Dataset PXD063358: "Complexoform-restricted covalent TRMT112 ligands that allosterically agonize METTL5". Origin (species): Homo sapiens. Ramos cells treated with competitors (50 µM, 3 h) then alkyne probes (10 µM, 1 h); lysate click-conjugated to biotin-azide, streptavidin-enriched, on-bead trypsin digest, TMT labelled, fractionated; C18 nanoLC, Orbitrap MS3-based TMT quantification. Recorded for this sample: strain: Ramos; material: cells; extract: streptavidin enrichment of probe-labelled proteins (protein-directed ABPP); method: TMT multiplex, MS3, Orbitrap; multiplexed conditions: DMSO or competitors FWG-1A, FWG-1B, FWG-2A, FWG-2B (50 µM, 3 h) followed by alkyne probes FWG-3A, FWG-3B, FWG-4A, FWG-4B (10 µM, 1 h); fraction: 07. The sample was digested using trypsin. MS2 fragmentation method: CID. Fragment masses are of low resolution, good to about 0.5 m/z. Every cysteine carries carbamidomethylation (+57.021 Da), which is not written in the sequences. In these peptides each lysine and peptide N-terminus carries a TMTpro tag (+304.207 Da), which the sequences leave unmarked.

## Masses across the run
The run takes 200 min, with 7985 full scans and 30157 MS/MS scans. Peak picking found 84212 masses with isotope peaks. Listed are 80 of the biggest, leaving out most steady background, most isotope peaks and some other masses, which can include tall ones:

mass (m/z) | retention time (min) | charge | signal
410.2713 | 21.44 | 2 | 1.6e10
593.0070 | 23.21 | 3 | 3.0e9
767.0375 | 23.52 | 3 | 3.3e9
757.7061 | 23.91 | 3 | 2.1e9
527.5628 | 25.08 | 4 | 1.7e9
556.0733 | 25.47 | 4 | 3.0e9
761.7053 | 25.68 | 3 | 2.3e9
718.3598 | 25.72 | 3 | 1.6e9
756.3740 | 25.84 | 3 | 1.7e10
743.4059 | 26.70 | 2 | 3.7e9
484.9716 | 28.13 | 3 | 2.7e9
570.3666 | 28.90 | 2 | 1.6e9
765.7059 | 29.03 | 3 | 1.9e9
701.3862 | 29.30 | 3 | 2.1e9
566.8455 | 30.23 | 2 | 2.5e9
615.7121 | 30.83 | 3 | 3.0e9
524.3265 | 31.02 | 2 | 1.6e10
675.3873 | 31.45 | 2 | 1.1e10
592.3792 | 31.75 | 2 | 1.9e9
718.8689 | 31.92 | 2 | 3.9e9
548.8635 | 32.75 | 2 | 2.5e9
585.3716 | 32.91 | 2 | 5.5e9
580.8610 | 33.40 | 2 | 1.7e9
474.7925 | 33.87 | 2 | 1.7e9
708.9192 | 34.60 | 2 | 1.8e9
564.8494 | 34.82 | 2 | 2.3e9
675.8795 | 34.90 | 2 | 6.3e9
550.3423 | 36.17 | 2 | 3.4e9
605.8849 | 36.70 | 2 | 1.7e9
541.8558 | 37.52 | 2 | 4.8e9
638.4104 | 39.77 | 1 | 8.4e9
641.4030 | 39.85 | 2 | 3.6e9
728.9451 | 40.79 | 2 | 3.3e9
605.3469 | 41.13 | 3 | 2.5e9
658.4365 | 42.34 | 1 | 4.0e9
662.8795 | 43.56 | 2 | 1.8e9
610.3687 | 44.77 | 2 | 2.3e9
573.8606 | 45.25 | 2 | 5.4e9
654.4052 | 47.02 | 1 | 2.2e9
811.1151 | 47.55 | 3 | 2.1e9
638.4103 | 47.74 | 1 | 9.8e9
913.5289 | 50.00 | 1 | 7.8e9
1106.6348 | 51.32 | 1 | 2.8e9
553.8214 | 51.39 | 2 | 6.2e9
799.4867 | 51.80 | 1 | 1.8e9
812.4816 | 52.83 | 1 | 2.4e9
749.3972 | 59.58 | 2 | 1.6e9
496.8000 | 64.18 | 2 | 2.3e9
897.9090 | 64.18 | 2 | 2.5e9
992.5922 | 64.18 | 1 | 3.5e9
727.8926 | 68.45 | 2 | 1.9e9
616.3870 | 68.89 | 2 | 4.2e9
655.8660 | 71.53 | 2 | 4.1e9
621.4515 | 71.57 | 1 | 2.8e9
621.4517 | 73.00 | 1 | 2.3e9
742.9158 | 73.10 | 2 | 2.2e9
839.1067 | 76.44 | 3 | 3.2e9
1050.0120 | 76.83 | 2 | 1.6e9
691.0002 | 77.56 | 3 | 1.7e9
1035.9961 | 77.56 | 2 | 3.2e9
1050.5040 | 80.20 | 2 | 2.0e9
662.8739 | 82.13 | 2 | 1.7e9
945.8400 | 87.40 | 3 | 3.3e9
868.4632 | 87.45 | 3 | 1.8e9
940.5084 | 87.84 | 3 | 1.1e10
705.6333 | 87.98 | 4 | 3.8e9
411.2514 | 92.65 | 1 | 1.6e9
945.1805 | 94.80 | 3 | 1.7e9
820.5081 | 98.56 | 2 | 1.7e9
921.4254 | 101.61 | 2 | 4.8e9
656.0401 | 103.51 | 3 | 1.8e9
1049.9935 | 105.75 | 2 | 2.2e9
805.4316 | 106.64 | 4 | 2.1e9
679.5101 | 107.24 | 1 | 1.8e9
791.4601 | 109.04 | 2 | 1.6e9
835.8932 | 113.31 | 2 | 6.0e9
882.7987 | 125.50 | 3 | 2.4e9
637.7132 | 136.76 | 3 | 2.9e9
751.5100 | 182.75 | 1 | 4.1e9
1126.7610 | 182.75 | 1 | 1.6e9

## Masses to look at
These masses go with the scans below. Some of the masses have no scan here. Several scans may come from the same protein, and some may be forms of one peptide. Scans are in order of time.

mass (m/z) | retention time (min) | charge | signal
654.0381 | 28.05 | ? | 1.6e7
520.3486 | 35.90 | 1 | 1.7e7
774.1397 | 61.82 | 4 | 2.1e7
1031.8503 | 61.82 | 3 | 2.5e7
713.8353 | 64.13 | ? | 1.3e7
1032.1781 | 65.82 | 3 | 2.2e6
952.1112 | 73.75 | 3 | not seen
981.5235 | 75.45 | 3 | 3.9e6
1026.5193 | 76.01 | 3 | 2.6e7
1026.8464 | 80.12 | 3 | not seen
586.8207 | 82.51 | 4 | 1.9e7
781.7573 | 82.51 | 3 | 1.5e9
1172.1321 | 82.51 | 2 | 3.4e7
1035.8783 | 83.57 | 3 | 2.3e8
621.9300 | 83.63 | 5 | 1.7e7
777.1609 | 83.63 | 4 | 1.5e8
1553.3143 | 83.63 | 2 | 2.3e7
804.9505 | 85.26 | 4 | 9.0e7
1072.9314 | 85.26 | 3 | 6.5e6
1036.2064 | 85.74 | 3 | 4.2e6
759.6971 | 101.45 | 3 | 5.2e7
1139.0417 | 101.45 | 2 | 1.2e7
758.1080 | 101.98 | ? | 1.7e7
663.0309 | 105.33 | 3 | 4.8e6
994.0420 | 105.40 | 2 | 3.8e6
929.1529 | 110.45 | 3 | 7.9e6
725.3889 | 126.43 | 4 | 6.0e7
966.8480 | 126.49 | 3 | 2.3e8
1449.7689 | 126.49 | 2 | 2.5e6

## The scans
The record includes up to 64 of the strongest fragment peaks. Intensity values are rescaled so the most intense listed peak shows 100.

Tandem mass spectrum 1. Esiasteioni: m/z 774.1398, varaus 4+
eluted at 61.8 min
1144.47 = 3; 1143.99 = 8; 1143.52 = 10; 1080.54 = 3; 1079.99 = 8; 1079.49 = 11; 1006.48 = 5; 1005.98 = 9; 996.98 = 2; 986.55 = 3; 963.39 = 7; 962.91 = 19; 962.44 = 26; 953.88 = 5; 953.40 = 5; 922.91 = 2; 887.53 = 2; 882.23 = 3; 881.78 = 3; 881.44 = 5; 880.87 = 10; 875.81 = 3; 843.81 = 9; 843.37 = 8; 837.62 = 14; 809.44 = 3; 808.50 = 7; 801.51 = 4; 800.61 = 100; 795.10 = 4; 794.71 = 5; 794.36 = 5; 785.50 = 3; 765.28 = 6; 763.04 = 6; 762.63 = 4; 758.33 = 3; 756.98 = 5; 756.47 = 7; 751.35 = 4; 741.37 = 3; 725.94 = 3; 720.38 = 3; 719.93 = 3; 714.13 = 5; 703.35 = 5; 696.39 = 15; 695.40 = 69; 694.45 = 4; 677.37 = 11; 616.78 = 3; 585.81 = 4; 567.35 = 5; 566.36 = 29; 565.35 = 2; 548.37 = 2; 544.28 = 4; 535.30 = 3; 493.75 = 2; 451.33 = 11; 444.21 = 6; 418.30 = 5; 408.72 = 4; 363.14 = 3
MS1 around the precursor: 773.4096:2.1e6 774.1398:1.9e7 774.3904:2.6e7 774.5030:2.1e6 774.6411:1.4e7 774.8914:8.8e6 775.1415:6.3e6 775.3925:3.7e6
Matches:
#1 NNVAIAVTYNHDGSYSM[Oxidation]QIEDK	0.99
From: Methylcrotonoyl-CoA carboxylase subunit alpha, mitochondrial (MCCC1, Q96RQ3)
Matched peaks: 695.40 is y(3); 566.36 is y(2); 962.44 is b(15)²⁺; 696.39 is y(3) isotope; 837.62 is b(13)²⁺; 1079.49 is b(17)²⁺; 451.33 is y(1); 677.37 is y(3)-H2O; 880.87 is b(14)²⁺; 1143.52 is b(18)²⁺; 1005.98 is b(16)²⁺; 808.50 is y(4); 567.35 is y(2) isotope; 986.55 is b(7); 809.44 is y(4) isotope; 887.53 is b(6); 548.37 is y(2)-H2O

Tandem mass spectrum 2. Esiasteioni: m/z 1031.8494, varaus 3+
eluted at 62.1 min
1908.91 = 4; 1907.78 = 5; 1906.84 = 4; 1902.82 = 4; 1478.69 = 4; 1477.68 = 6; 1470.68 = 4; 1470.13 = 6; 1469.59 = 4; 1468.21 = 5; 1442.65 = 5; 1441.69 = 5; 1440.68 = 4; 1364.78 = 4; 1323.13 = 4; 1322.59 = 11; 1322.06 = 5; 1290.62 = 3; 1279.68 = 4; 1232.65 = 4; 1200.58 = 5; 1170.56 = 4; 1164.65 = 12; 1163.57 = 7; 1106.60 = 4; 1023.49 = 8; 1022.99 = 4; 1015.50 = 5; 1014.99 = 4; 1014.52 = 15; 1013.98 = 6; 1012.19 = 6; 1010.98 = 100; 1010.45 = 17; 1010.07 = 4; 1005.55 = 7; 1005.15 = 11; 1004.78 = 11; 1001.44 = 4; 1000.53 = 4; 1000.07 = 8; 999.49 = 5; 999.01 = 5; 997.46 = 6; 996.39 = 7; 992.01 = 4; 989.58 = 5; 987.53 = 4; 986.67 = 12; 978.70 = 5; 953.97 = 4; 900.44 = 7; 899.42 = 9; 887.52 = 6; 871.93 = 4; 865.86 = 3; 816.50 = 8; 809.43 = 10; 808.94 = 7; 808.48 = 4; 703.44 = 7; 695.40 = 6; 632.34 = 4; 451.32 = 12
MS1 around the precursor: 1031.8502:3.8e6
The same neutral mass as scan 1, in a different charge state and at about the same time. Shared peaks include that scan's b(6), b(7), y(1), y(3) and y(4).
Matches:
#1 NNVAIAVTYNHDGSYSM[Oxidation]QIEDK	0.99
From: Methylcrotonoyl-CoA carboxylase subunit alpha, mitochondrial (MCCC1, Q96RQ3)
Matched peaks: 986.67 is b(7); 451.32 is y(1); 1322.59 is b(21)²⁺; 816.50 is b(5); 808.94 is b(12)²⁺; 703.44 is b(4); 695.40 is y(3); 887.52 is b(6); 1477.68 is y(10); 1478.69 is y(10) isotope; 808.48 is y(4); 1232.65 is b(9)-H2O; 1364.78 is b(10); 987.53 is b(7) isotope; 632.34 is b(3); 871.93 is b(14)-H2O²⁺; 1170.56 is y(7)

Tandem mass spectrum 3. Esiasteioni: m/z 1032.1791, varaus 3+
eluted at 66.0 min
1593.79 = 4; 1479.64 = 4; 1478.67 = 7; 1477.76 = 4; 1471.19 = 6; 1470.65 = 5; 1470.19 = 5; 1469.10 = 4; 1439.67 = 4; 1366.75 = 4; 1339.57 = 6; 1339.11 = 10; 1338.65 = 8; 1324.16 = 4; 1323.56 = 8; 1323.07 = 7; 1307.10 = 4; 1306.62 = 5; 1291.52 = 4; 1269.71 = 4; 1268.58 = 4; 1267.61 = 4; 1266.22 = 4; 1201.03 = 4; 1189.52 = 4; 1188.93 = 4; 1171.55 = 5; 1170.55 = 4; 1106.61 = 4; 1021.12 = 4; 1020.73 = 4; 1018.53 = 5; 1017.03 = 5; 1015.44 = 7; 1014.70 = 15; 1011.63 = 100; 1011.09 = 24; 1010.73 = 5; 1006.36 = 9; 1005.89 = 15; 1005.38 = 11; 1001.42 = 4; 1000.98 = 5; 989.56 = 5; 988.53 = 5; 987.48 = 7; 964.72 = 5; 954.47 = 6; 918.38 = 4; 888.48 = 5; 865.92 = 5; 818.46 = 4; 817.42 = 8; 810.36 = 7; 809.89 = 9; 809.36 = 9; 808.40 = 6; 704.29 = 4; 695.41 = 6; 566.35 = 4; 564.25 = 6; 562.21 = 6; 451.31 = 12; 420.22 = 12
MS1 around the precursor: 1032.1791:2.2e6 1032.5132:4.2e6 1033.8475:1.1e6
Against scan 1, the neutral mass is about 0.99 Da heavier. The peaks in common include that scan's y(1), y(2), y(3) and y(4).
Matches:
#1 N[Deamidated]NVAIAVTYNHDGSYSM[Oxidation]QIEDK	0.65
#2 NN[Deamidated]VAIAVTYNHDGSYSM[Oxidation]QIEDK	0.30
The peaks do not settle the modification site.
From: Methylcrotonoyl-CoA carboxylase subunit alpha, mitochondrial (MCCC1, Q96RQ3)
Matched peaks under the best match: 451.31 is y(1); 420.22 is b(1); 809.89 is b(12)²⁺; 817.42 is b(5); 987.48 is b(7); 695.41 is y(3); 808.40 is y(4); 988.53 is b(7) isotope; 888.48 is b(6); 704.29 is b(4); 1477.76 is y(10); 566.35 is y(2); 818.46 is b(5) isotope; 1170.55 is y(7)

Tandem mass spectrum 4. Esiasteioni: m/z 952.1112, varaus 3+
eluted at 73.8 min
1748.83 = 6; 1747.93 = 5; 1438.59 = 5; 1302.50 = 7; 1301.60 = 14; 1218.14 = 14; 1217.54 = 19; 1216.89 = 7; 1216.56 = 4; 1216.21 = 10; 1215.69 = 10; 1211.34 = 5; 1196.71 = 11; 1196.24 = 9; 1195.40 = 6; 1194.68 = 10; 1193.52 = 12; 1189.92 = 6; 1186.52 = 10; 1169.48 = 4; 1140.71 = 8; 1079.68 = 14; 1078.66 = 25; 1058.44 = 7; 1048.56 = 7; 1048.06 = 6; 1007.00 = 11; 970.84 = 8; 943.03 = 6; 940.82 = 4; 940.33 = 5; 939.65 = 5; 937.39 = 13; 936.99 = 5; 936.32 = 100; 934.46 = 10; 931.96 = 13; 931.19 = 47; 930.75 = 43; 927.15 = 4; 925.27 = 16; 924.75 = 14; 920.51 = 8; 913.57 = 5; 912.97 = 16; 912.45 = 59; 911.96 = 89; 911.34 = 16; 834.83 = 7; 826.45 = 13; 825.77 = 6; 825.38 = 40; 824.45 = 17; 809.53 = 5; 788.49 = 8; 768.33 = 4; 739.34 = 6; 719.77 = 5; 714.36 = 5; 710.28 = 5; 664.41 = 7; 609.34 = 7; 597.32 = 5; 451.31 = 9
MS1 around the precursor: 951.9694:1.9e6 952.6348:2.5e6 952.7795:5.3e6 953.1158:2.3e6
Matches:
#1 AM[Dioxidation]TDTFTLQAHDQFSPFSSSSGR	0.35
#2 something else	0.65
From: Methylcrotonoyl-CoA carboxylase subunit alpha, mitochondrial (MCCC1, Q96RQ3), if the peptide is right
Matched peaks: 1217.54 is b(8); 824.45 is y(8); 911.34 is y(9); 1301.60 is y(12); 1007.00 is b(15)-H2O²⁺; 1186.52 is y(11); 1216.21 is b(19)-H2O²⁺; 1058.44 is y(10); 834.83 is b(12)²⁺; 1302.50 is y(12) isotope; 710.28 is y(7)-NH3; 719.77 is y(13)²⁺; 1438.59 is y(13); 1169.48 is y(11)-NH3; 768.33 is b(11)-H2O²⁺

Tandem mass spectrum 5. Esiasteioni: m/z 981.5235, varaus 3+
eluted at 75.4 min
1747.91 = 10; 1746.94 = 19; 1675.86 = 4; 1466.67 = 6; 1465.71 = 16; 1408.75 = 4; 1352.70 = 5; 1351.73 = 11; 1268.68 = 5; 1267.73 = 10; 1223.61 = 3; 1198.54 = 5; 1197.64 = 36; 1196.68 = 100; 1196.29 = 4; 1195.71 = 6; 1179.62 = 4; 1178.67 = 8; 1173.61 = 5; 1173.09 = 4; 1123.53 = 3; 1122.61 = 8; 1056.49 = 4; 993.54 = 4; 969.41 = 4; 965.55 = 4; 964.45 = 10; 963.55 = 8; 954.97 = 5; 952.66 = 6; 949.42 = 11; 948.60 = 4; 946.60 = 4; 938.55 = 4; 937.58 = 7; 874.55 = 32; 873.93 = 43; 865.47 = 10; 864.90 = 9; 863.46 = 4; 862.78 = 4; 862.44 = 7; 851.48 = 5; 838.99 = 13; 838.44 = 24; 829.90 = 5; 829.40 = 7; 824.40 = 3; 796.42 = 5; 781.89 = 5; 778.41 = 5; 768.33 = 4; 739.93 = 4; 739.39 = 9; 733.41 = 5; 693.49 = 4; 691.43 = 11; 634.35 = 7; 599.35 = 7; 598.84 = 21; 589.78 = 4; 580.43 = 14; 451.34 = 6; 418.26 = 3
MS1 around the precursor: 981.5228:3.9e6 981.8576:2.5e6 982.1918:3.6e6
Matches:
#1 LSSVSSQETQGGPLAPM[Oxidation]TGTIEK	0.99
From: Methylcrotonoyl-CoA carboxylase subunit alpha, mitochondrial (MCCC1, Q96RQ3)
Matched peaks: 1196.68 is y(8); 873.93 is b(15)²⁺; 1197.64 is y(8) isotope; 838.44 is b(14)²⁺; 598.84 is y(8)²⁺; 1746.94 is b(15); 1465.71 is b(12); 580.43 is y(2); 1351.73 is b(10); 691.43 is b(4); 865.47 is b(6); 1267.73 is y(9); 1747.91 is b(15) isotope; 739.39 is y(11)²⁺; 864.90 is b(15)-H2O²⁺; 1178.67 is y(8)-H2O; 1122.61 is b(8); 634.35 is y(9)²⁺; 1466.67 is b(12) isotope; 1195.71 is a(9); 952.66 is y(6); 451.34 is y(1); 733.41 is b(12)²⁺; 796.42 is y(13)²⁺; 1352.70 is b(10) isotope; 778.41 is b(5); 781.89 is b(13)²⁺; 1268.68 is y(9) isotope; 1675.86 is b(14); 993.54 is b(7); 693.49 is y(3); 1408.75 is b(11); 1173.09 is b(21)-H2O²⁺; 418.26 is b(1); 1223.61 is b(9); 1123.53 is b(8) isotope

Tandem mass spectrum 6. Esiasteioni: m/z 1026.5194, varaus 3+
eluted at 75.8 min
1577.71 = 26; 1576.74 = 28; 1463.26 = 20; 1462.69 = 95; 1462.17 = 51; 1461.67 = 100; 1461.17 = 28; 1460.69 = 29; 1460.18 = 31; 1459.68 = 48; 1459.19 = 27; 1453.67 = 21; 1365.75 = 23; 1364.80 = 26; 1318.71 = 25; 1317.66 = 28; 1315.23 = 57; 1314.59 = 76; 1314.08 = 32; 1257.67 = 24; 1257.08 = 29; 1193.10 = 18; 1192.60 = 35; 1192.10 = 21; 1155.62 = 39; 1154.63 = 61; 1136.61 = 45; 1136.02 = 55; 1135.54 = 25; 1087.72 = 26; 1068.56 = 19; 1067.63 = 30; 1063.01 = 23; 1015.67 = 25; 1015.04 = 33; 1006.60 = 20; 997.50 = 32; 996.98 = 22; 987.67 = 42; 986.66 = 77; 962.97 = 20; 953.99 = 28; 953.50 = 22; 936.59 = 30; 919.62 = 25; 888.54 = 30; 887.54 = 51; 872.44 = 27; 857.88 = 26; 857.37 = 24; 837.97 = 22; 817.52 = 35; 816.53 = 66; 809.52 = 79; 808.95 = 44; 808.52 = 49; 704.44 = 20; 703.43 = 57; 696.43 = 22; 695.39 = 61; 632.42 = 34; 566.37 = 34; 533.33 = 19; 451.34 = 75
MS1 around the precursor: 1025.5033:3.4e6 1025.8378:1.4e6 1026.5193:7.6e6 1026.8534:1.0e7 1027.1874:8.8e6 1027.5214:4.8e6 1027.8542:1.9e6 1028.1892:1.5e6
Against scan 2, this peptide measures about 15.99 Da lighter. The peaks in common include that scan's b(5), b(6), b(7), b(10), b(12)²⁺, y(1), y(3) and y(4). Moved by the same mass, divided by the ion's charge: scan 2's b(21)²⁺ to 1314.59, y(7) to 1154.63, y(10) to 1461.67.
Matches:
#1 NNVAIAVTYNHDGSYSMQIEDK	0.99
From: Methylcrotonoyl-CoA carboxylase subunit alpha, mitochondrial (MCCC1, Q96RQ3)
Matched peaks: 1461.67 is y(10); 986.66 is b(7); 1314.59 is b(21)²⁺; 451.34 is y(1); 816.53 is b(5); 1154.63 is y(7); 695.39 is y(3); 703.43 is b(4); 1136.02 is b(18)²⁺; 887.54 is b(6); 808.52 is y(4); 808.95 is b(12)²⁺; 987.67 is b(7) isotope; 1155.62 is y(7) isotope; 817.52 is b(5) isotope; 566.37 is y(2); 632.42 is b(3); 936.59 is y(5); 888.54 is b(6) isotope; 1067.63 is y(6); 1257.08 is b(20)²⁺; 1317.66 is y(8); 1576.74 is y(11); 872.44 is b(14)-NH3²⁺ or b(14)-H2O²⁺; 1087.72 is b(8); 1364.80 is b(10); 857.88 is y(12)²⁺; 1577.71 is y(11) isotope; 919.62 is y(5)-NH3; 1318.71 is y(8) isotope; 1063.01 is b(17)-NH3²⁺ or b(17)-H2O²⁺; 1365.75 is b(10) isotope; 996.98 is b(16)-H2O²⁺; 696.43 is y(3) isotope; 953.50 is b(15)-H2O²⁺; 1192.10 is b(19)²⁺; 704.44 is b(4) isotope; 962.97 is b(15)²⁺; 533.33 is b(2); 1068.56 is y(6) isotope

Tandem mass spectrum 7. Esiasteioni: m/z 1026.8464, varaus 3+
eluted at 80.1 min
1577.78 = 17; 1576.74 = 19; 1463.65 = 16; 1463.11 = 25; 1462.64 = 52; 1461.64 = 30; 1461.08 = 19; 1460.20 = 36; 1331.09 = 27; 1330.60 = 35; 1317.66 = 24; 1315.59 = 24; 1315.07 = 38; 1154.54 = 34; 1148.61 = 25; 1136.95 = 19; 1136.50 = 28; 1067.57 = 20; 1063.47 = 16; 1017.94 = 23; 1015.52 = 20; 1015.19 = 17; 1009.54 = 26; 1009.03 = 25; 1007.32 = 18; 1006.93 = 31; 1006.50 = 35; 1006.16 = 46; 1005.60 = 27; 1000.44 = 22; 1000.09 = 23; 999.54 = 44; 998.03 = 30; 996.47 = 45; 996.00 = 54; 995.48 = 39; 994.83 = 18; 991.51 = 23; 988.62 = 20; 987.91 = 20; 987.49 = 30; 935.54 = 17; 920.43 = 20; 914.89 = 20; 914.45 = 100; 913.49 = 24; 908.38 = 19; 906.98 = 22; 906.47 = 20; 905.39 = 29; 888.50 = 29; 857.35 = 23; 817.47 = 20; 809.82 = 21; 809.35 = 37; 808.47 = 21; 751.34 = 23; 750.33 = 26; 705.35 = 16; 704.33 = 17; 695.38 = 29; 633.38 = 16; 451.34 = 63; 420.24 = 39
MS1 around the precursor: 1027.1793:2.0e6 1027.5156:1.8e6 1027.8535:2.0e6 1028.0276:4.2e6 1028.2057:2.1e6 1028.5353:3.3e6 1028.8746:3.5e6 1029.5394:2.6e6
Against scan 6, this peptide measures about 0.98 Da heavier. Shared peaks include that scan's y(1), y(3), y(4), y(6), y(7), y(8), y(10) and y(11).
Matches:
#1 NN[Deamidated]VAIAVTYNHDGSYSMQIEDK	0.70
#2 N[Deamidated]NVAIAVTYNHDGSYSMQIEDK	0.30
The peaks do not settle the modification site.
From: Methylcrotonoyl-CoA carboxylase subunit alpha, mitochondrial (MCCC1, Q96RQ3)
Matched peaks under the best match: 914.45 is y(13)²⁺; 451.34 is y(1); 996.00 is y(14)²⁺; 1006.16 is b(16)²⁺; 1315.07 is b(21)²⁺; 809.35 is b(12)²⁺; 1330.60 is y(21)²⁺; 1154.54 is y(7); 987.49 is b(7); 1461.64 is y(10); 905.39 is y(13)-H2O²⁺; 888.50 is b(6); 695.38 is y(3); 1136.50 is b(18)²⁺ or y(7)-H2O; 1317.66 is y(8); 857.35 is y(12)²⁺; 808.47 is y(4); 1067.57 is y(6); 817.47 is b(5); 1576.74 is y(11); 1577.78 is y(11) isotope; 704.33 is b(4); 633.38 is b(3); 1063.47 is b(17)-NH3²⁺ or b(17)-H2O²⁺

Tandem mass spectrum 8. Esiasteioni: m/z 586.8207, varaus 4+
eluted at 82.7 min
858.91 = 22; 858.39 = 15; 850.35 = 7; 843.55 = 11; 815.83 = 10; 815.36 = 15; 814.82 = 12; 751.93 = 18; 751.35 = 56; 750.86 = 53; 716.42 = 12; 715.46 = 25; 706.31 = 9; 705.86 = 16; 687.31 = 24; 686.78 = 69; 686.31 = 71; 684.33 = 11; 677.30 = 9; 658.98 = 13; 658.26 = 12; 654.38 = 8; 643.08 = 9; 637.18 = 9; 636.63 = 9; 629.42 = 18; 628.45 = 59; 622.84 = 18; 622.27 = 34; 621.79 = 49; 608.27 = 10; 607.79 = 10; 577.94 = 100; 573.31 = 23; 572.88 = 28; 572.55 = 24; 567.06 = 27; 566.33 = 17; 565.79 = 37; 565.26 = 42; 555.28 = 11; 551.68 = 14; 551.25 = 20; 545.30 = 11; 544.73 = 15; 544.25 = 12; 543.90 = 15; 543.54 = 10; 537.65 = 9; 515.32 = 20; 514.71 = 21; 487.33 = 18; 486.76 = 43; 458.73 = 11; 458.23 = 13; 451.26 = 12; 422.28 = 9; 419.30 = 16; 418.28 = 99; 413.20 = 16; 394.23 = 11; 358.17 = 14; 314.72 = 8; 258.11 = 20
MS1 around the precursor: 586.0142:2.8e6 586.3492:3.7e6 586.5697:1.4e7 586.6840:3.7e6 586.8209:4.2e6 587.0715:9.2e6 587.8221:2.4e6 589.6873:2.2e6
Matches:
#1 IPLSQEEITLQGHAFEAR isolated at M+1	0.99
From: Methylcrotonoyl-CoA carboxylase subunit alpha, mitochondrial (MCCC1, Q96RQ3)
Matched peaks: 418.28 is b(1); 686.31 is y(12)²⁺; 628.45 is b(3); 751.35 is y(13)²⁺; 621.79 is y(11)²⁺; 565.26 is y(10)²⁺; 715.46 is b(4); 514.71 is y(9)²⁺; 515.32 is b(2); 487.33 is a(2); 629.42 is b(3) isotope; 419.30 is b(1) isotope; 858.39 is y(15)²⁺; 458.23 is y(8)²⁺ or y(12)³⁺; 716.42 is b(4) isotope; 814.82 is y(14)²⁺; 843.55 is b(5); 314.72 is b(3)²⁺; 850.35 is y(15)-NH3²⁺

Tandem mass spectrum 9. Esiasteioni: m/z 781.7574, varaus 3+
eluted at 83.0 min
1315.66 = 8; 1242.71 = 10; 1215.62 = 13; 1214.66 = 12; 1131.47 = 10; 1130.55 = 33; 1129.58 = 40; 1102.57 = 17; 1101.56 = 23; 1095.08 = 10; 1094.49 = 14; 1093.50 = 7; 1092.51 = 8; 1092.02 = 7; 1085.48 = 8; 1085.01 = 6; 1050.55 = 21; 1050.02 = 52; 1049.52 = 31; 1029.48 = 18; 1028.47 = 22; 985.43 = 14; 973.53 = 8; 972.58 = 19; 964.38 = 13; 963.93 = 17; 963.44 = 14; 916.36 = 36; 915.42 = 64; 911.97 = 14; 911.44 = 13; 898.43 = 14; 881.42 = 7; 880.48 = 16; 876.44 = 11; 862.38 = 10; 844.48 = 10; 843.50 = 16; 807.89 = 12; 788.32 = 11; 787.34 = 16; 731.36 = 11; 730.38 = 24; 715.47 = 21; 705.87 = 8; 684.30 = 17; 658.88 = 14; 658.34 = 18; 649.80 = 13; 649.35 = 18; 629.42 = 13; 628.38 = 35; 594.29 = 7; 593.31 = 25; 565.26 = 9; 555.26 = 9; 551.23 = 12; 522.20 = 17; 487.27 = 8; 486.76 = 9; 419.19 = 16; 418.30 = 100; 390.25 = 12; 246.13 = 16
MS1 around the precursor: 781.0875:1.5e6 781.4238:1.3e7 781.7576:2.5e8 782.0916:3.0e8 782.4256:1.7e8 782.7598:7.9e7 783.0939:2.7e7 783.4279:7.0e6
Matches:
#1 IPLSQEEITLQGHAFEAR	0.99
From: Methylcrotonoyl-CoA carboxylase subunit alpha, mitochondrial (MCCC1, Q96RQ3)
Matched peaks: 418.30 is b(1); 915.42 is y(8); 1050.02 is b(16)²⁺; 1129.58 is y(10); 916.36 is y(8) isotope; 628.38 is b(3); 1130.55 is y(10) isotope; 593.31 is y(5); 730.38 is y(6); 1101.56 is b(7); 1028.47 is y(9); 715.47 is b(4); 972.58 is b(6); 649.35 is b(9)-H2O²⁺; 1029.48 is y(9) isotope; 658.34 is b(9)²⁺; 1102.57 is b(7) isotope; 522.20 is y(4); 419.19 is b(1) isotope; 843.50 is b(5); 787.34 is y(7); 246.13 is y(2); 898.43 is y(8)-NH3; 963.44 is y(17)²⁺; 911.97 is b(14)²⁺; 629.42 is b(3) isotope; 390.25 is a(1); 1214.66 is b(8); 731.36 is y(6) isotope; 876.44 is b(13)²⁺; 1242.71 is y(11); 844.48 is b(5) isotope; 565.26 is y(10)²⁺; 487.27 is a(2) or b(6)²⁺; 973.53 is b(6) isotope; 705.87 is b(10)-H2O²⁺; 1315.66 is b(9); 594.29 is y(5) isotope; 1085.01 is b(17)²⁺

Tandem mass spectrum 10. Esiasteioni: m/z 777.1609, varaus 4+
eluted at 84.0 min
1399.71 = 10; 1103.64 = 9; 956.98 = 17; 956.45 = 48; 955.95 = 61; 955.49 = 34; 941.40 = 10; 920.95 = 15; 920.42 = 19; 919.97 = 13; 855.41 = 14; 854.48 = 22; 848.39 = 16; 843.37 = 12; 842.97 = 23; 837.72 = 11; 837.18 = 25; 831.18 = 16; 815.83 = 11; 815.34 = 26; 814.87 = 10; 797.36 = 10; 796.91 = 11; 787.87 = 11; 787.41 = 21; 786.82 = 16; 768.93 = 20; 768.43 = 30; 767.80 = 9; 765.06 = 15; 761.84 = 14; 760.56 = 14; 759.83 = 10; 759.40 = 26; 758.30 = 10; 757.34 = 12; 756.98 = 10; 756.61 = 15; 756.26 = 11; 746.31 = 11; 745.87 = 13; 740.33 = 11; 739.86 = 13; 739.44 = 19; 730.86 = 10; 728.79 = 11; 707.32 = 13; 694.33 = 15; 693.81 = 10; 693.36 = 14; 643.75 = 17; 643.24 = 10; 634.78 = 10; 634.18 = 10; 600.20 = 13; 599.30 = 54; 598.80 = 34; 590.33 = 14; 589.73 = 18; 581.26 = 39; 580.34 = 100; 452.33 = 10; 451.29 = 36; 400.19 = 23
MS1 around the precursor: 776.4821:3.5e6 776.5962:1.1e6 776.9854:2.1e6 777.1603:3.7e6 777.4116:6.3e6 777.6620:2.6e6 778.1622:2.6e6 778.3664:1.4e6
Compared with scan 5, this peptide measures about 163.07 Da heavier. Shared peaks include that scan's y(1), y(2), y(3), y(8)²⁺, y(11)²⁺ and y(13)²⁺. Moved by the same mass, divided by the ion's charge: scan 5's b(4) to 854.48 (b(5) here), b(5) to 941.40 (b(6) here), b(12)²⁺ to 814.87 (b(13)²⁺ here), b(14)²⁺ to 919.97 (b(15)²⁺ here), b(15)²⁺ to 955.95 (b(16)²⁺ here).
Matches:
#1 YLSSVSSQETQGGPLAPM[Oxidation]TGTIEK	0.90
From: Methylcrotonoyl-CoA carboxylase subunit alpha, mitochondrial (MCCC1, Q96RQ3)
Matched peaks: 580.34 is y(2); 955.95 is b(16)²⁺; 599.30 is y(8)²⁺; 451.29 is y(1); 768.43 is y(12)²⁺; 854.48 is b(5); 739.44 is y(11)²⁺; 693.36 is y(3); 855.41 is b(5) isotope; 919.97 is b(15)²⁺; 796.91 is y(13)²⁺; 814.87 is b(13)²⁺; 452.33 is y(1) isotope; 941.40 is b(6)

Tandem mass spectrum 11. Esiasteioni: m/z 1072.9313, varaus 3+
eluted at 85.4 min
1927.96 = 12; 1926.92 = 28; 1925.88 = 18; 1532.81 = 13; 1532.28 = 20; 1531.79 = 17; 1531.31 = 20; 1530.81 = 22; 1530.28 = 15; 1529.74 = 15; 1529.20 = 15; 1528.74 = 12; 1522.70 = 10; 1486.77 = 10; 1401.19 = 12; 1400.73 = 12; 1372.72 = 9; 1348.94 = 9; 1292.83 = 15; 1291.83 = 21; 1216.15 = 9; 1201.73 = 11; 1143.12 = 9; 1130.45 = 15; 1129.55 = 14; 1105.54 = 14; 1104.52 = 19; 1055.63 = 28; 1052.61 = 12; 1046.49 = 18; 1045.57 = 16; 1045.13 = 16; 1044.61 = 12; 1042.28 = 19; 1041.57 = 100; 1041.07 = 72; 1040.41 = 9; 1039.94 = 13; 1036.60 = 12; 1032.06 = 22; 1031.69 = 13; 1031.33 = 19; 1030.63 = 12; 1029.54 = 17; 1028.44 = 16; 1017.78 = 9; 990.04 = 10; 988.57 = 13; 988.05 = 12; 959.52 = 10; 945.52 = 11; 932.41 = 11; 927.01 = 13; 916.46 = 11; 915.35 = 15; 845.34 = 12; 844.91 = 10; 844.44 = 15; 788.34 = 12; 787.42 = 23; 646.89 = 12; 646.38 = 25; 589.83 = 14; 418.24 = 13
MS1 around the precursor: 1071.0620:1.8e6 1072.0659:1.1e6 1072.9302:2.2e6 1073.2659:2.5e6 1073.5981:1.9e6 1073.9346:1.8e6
Against scan 9, this peptide measures about 873.52 Da heavier. Recurring here: that scan's b(1), y(7), y(8), y(9) and y(10). Shifted by that mass, divided by the ion's charge: scan 9's b(16)²⁺ to 1486.77 (b(22)²⁺ here).
Matches:
#1 IAAGEKIPLSQEEITLQGHAFEAR	0.90
From: Methylcrotonoyl-CoA carboxylase subunit alpha, mitochondrial (MCCC1, Q96RQ3)
Matched peaks: 646.38 is b(7)²⁺; 787.42 is y(7); 1291.83 is b(7); 1925.88 is y(17); 1028.44 is y(9); 1292.83 is b(7) isotope; 915.35 is y(8); 589.83 is b(6)²⁺; 1129.55 is y(10); 418.24 is b(1); 988.57 is b(13)²⁺; 1044.61 is b(14)²⁺; 788.34 is y(7) isotope; 1400.73 is y(23)²⁺; 1486.77 is b(22)²⁺; 1216.15 is b(17)²⁺

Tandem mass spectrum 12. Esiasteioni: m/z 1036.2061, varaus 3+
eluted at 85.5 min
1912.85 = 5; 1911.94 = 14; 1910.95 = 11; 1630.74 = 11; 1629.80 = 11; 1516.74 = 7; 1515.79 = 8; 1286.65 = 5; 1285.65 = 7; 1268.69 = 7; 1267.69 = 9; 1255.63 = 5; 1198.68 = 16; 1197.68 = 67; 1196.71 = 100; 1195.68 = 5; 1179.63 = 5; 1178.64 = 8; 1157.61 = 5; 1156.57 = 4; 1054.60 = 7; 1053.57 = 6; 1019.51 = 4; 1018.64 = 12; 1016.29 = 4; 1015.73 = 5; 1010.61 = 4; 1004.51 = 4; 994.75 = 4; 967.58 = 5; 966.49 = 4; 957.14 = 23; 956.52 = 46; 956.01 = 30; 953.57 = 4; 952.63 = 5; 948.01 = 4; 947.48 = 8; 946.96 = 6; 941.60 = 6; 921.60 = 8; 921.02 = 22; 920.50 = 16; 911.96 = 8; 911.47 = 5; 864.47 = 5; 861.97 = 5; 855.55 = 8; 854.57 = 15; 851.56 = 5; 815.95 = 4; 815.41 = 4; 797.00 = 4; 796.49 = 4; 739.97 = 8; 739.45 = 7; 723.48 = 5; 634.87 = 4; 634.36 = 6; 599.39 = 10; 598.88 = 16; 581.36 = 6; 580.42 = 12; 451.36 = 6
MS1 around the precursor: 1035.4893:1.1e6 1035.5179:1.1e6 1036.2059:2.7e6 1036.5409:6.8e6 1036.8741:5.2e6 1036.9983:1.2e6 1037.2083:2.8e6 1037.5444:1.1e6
Relative to scan 10, the neutral mass is about 0.98 Da heavier. Recurring here: that scan's b(5), b(6), b(16)²⁺, y(1), y(2), y(8)²⁺, y(11)²⁺ and y(13)²⁺.
Matches:
#1 YLSSVSSQETQ[Deamidated]GGPLAPM[Oxidation]TGTIEK	0.70
#2 YLSSVSSQ[Deamidated]ETQGGPLAPM[Oxidation]TGTIEK	0.25
The peaks do not settle the modification site.
From: Methylcrotonoyl-CoA carboxylase subunit alpha, mitochondrial (MCCC1, Q96RQ3)
Matched peaks under the best match: 1196.71 is y(8); 1197.68 is y(8) isotope; 956.01 is b(16)²⁺; 598.88 is y(8)²⁺; 920.50 is b(15)²⁺; 854.57 is b(5); 1911.94 is b(16) isotope; 580.42 is y(2); 1910.95 is b(16); 1629.80 is b(13); 1630.74 is b(13) isotope; 1267.69 is y(9); 855.55 is b(5) isotope; 1515.79 is b(11); 1178.64 is y(8)-H2O; 739.45 is y(11)²⁺; 1285.65 is b(9); 1516.74 is b(11) isotope; 451.36 is y(1); 941.60 is b(6); 634.36 is y(9)²⁺; 1286.65 is b(9) isotope; 851.56 is y(5); 952.63 is y(6); 815.41 is b(13)²⁺; 796.49 is y(13)²⁺; 1004.51 is b(17)²⁺; 1010.61 is b(7)-H2O; 1156.57 is b(8)

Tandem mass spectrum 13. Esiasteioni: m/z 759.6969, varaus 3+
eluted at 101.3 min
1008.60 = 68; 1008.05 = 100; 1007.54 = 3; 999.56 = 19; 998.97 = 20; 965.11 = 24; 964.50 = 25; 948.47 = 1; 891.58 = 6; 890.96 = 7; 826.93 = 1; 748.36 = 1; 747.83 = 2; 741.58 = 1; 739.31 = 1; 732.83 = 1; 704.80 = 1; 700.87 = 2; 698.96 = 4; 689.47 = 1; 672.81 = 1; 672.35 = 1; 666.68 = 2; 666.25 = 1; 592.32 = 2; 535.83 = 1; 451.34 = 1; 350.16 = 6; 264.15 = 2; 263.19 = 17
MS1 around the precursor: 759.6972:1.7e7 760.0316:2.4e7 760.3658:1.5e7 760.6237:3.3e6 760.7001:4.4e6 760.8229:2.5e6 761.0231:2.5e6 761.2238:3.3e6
Matches:
#1 AM[Oxidation]TDTFTLQAHDQFSPF	0.90
From: Methylcrotonoyl-CoA carboxylase subunit alpha, mitochondrial (MCCC1, Q96RQ3)
Matched peaks: 1008.05 is b(15)²⁺; 964.50 is b(14)²⁺; 998.97 is b(15)-H2O²⁺; 263.19 is y(2); 890.96 is b(13)²⁺; 350.16 is y(3); 948.47 is y(8)

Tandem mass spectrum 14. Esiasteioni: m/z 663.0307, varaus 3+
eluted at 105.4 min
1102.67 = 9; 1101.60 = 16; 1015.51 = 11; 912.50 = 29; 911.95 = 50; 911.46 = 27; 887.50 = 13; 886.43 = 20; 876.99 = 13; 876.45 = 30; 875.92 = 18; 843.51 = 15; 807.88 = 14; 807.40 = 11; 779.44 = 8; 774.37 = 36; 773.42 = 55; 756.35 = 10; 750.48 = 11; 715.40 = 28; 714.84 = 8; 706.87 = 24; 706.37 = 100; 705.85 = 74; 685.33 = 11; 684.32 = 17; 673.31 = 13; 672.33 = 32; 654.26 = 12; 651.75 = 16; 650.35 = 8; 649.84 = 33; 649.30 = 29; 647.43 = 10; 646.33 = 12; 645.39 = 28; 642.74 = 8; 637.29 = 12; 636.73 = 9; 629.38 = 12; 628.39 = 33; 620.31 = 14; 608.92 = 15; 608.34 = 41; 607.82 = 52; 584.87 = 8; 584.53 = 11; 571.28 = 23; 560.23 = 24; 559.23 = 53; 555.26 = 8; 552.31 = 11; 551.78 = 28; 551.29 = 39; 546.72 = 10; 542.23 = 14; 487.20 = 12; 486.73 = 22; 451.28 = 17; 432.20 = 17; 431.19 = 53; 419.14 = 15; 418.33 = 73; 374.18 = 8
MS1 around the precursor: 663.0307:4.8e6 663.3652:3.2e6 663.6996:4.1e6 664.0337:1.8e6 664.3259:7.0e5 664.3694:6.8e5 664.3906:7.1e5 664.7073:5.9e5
Against scan 9, this peptide measures about 356.18 Da lighter. The peaks in common include scan 9's b(1), b(3), b(4), b(5), b(7), b(13)²⁺ and b(14)²⁺. Moved by the same mass: that scan's y(6) to 374.18 (y(3) here), y(7) to 431.19 (y(4) here), y(8) to 559.23 (y(5) here), y(9) to 672.33 (y(6) here), y(10) to 773.42 (y(7) here).
Matches:
#1 IPLSQEEITLQGHAF	0.99
From: Methylcrotonoyl-CoA carboxylase subunit alpha, mitochondrial (MCCC1, Q96RQ3)
Matched peaks: 705.85 is b(10)-H2O²⁺; 418.33 is b(1); 773.42 is y(7); 431.19 is y(4); 559.23 is y(5); 607.82 is b(8)²⁺; 911.95 is b(14)²⁺; 551.29 is b(7)²⁺; 774.37 is y(7) isotope; 628.39 is b(3); 672.33 is y(6); 876.45 is b(13)²⁺; 715.40 is b(4); 560.23 is y(5) isotope; 886.43 is y(8); 432.20 is y(4) isotope; 1101.60 is b(7); 843.51 is b(5); 419.14 is b(1) isotope; 542.23 is y(5)-NH3 or b(7)-H2O²⁺; 673.31 is y(6) isotope; 887.50 is y(8) isotope; 637.29 is y(11)²⁺; 629.38 is b(3) isotope; 807.40 is b(12)²⁺; 1015.51 is y(9); 1102.67 is b(7) isotope; 779.44 is b(11)²⁺; 714.84 is b(10)²⁺; 374.18 is y(3)

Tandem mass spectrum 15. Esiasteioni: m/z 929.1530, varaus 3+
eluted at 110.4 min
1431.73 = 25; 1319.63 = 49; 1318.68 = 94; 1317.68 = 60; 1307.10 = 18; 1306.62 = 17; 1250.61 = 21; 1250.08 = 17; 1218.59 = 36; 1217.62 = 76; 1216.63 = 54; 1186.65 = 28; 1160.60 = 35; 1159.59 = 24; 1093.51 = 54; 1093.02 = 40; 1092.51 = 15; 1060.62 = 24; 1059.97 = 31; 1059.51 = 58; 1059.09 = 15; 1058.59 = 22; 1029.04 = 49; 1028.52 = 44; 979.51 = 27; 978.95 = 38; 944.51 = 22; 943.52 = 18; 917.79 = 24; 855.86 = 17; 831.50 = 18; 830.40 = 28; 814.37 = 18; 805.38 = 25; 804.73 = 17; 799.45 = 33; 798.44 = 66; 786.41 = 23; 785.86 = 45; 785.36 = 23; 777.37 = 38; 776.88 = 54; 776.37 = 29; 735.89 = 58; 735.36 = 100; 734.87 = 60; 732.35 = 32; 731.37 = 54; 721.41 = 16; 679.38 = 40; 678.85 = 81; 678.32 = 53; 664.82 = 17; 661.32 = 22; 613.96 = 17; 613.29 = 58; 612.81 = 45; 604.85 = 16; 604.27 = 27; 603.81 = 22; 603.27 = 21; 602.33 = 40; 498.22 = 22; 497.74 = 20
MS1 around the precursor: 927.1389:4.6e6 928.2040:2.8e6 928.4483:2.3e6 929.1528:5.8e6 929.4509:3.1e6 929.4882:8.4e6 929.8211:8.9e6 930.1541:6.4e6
Matches:
#1 QVEHPVTEMITGTDLVEWQLR	0.99
From: Methylcrotonoyl-CoA carboxylase subunit alpha, mitochondrial (MCCC1, Q96RQ3)
Matched peaks: 735.36 is b(10)²⁺; 798.44 is b(4); 1317.68 is y(11); 731.37 is y(5); 1216.63 is y(10); 678.32 is b(9)²⁺; 785.86 is b(11)²⁺; 612.81 is b(8)²⁺; 1028.52 is b(16)²⁺; 602.33 is y(4); 1093.02 is b(17)²⁺; 978.95 is b(15)²⁺; 799.45 is b(4) isotope; 732.35 is y(5) isotope; 776.37 is b(11)-H2O²⁺; 830.40 is y(6); 805.38 is b(12)-NH3²⁺ or b(12)-H2O²⁺; 1159.59 is y(9); 661.32 is b(3); 1058.59 is y(8); 603.27 is y(4) isotope; 497.74 is b(6)²⁺; 814.37 is b(12)²⁺; 943.52 is y(7); 831.50 is y(6) isotope; 1306.62 is b(20)²⁺; 1250.08 is b(19)²⁺

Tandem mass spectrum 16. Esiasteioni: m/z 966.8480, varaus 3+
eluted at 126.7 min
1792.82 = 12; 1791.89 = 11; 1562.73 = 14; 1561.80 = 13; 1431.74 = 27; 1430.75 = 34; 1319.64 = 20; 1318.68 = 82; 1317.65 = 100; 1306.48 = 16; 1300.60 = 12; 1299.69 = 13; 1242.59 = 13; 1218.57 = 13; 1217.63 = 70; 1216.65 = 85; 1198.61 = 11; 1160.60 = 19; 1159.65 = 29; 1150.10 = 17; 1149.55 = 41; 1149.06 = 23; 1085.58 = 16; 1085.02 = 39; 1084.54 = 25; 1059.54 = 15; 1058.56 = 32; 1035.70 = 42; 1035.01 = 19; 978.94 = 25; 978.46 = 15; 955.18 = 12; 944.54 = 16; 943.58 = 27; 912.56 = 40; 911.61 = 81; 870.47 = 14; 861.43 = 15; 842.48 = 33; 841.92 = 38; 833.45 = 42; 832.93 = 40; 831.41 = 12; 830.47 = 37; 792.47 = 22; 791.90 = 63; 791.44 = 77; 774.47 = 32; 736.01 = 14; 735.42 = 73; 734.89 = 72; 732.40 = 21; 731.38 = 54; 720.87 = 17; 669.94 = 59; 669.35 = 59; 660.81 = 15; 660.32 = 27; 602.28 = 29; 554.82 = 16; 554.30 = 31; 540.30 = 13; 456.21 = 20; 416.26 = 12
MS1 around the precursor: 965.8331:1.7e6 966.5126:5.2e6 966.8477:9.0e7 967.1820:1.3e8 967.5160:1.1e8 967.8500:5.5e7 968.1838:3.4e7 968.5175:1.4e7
Compared with scan 15, this peptide measures about 113.08 Da heavier. Recurring here: scan 15's y(4), y(5), y(6), y(7), y(8), y(9), y(10) and y(11). Shifted by that mass, divided by the ion's charge: that scan's b(3) to 774.47 (b(4) here), b(4) to 911.61 (b(5) here), b(6)²⁺ to 554.30 (b(7)²⁺ here), b(8)²⁺ to 669.35 (b(9)²⁺ here), b(9)²⁺ to 734.89 (b(10)²⁺ here).
Matches:
#1 LQVEHPVTEMITGTDLVEWQLR	0.99
From: Methylcrotonoyl-CoA carboxylase subunit alpha, mitochondrial (MCCC1, Q96RQ3)
Matched peaks: 1317.65 is y(11); 1216.65 is y(10); 1318.68 is y(11) isotope; 911.61 is b(5); 791.44 is b(11)²⁺; 734.89 is b(10)²⁺; 1217.63 is y(10) isotope; 669.35 is b(9)²⁺; 731.38 is y(5); 1149.55 is b(18)²⁺; 832.93 is b(12)-H2O²⁺; 912.56 is b(5) isotope; 1085.02 is b(17)²⁺; 841.92 is b(12)²⁺; 830.47 is y(6); 1430.75 is y(12); 774.47 is b(4); 1058.56 is y(8); 554.30 is b(7)²⁺; 1159.65 is y(9); 602.28 is y(4); 943.58 is y(7); 1431.74 is y(12) isotope; 978.94 is b(15)²⁺; 732.40 is y(5) isotope; 456.21 is b(5)²⁺; 1160.60 is y(9) isotope; 1035.01 is b(16)²⁺; 944.54 is y(7) isotope; 1306.48 is b(20)²⁺; 1059.54 is y(8) isotope; 861.43 is b(13)-H2O²⁺; 1562.73 is y(13) isotope; 870.47 is b(13)²⁺; 1242.59 is b(19)²⁺; 1299.69 is y(11)-H2O; 1561.80 is y(13); 1792.82 is y(15) isotope; 831.41 is y(6) isotope; 1300.60 is y(11)-H2O isotope; 416.26 is y(3); 1198.61 is y(10)-H2O; 1791.89 is y(15)

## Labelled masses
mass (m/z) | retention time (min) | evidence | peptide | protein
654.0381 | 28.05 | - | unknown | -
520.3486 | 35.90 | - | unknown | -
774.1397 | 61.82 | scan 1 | NNVAIAVTYNHDGSYSM[Oxidation]QIEDK | MCCC1
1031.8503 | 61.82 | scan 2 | NNVAIAVTYNHDGSYSM[Oxidation]QIEDK | MCCC1
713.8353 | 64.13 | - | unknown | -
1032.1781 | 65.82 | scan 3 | N[Deamidated]NVAIAVTYNHDGSYSM[Oxidation]QIEDK (site uncertain) | MCCC1
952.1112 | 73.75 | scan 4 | AM[Dioxidation]TDTFTLQAHDQFSPFSSSSGR (only a guess) | MCCC1, if the peptide is right
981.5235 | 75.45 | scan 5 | LSSVSSQETQGGPLAPM[Oxidation]TGTIEK | MCCC1
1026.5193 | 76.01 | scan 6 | NNVAIAVTYNHDGSYSMQIEDK | MCCC1
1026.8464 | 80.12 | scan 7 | NN[Deamidated]VAIAVTYNHDGSYSMQIEDK (site uncertain) | MCCC1
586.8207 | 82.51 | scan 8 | IPLSQEEITLQGHAFEAR isolated at M+1 | MCCC1
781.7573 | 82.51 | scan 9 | IPLSQEEITLQGHAFEAR | MCCC1
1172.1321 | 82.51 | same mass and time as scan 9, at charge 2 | IPLSQEEITLQGHAFEAR | MCCC1
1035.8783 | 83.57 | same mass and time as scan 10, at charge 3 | YLSSVSSQETQGGPLAPM[Oxidation]TGTIEK | MCCC1
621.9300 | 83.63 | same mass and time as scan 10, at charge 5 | YLSSVSSQETQGGPLAPM[Oxidation]TGTIEK | MCCC1
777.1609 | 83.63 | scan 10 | YLSSVSSQETQGGPLAPM[Oxidation]TGTIEK | MCCC1
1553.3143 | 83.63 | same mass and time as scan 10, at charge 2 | YLSSVSSQETQGGPLAPM[Oxidation]TGTIEK | MCCC1
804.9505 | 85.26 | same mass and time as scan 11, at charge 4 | IAAGEKIPLSQEEITLQGHAFEAR | MCCC1
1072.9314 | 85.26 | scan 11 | IAAGEKIPLSQEEITLQGHAFEAR | MCCC1
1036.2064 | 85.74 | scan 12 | YLSSVSSQETQ[Deamidated]GGPLAPM[Oxidation]TGTIEK (site uncertain) | MCCC1
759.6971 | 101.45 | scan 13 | AM[Oxidation]TDTFTLQAHDQFSPF | MCCC1
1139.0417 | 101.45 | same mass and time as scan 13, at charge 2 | AM[Oxidation]TDTFTLQAHDQFSPF | MCCC1
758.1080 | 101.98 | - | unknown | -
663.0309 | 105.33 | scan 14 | IPLSQEEITLQGHAF | MCCC1
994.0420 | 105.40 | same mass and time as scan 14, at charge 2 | IPLSQEEITLQGHAF | MCCC1
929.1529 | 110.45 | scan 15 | QVEHPVTEMITGTDLVEWQLR | MCCC1
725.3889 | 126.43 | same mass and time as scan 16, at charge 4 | LQVEHPVTEMITGTDLVEWQLR | MCCC1
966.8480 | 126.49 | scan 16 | LQVEHPVTEMITGTDLVEWQLR | MCCC1
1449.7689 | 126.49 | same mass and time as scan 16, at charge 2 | LQVEHPVTEMITGTDLVEWQLR | MCCC1

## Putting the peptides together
- Scans 1, 2, 3, 5, 6, 7, 8, 9, 10, 11, 12, 13, 14, 15 and 16: 9 peptides of Methylcrotonoyl-CoA carboxylase subunit alpha, mitochondrial (MCCC1, Q96RQ3). These scans cover residues 340-385, 521-537, 560-581 and 636-659 of its 725 residues. Scan 4 may belong here too.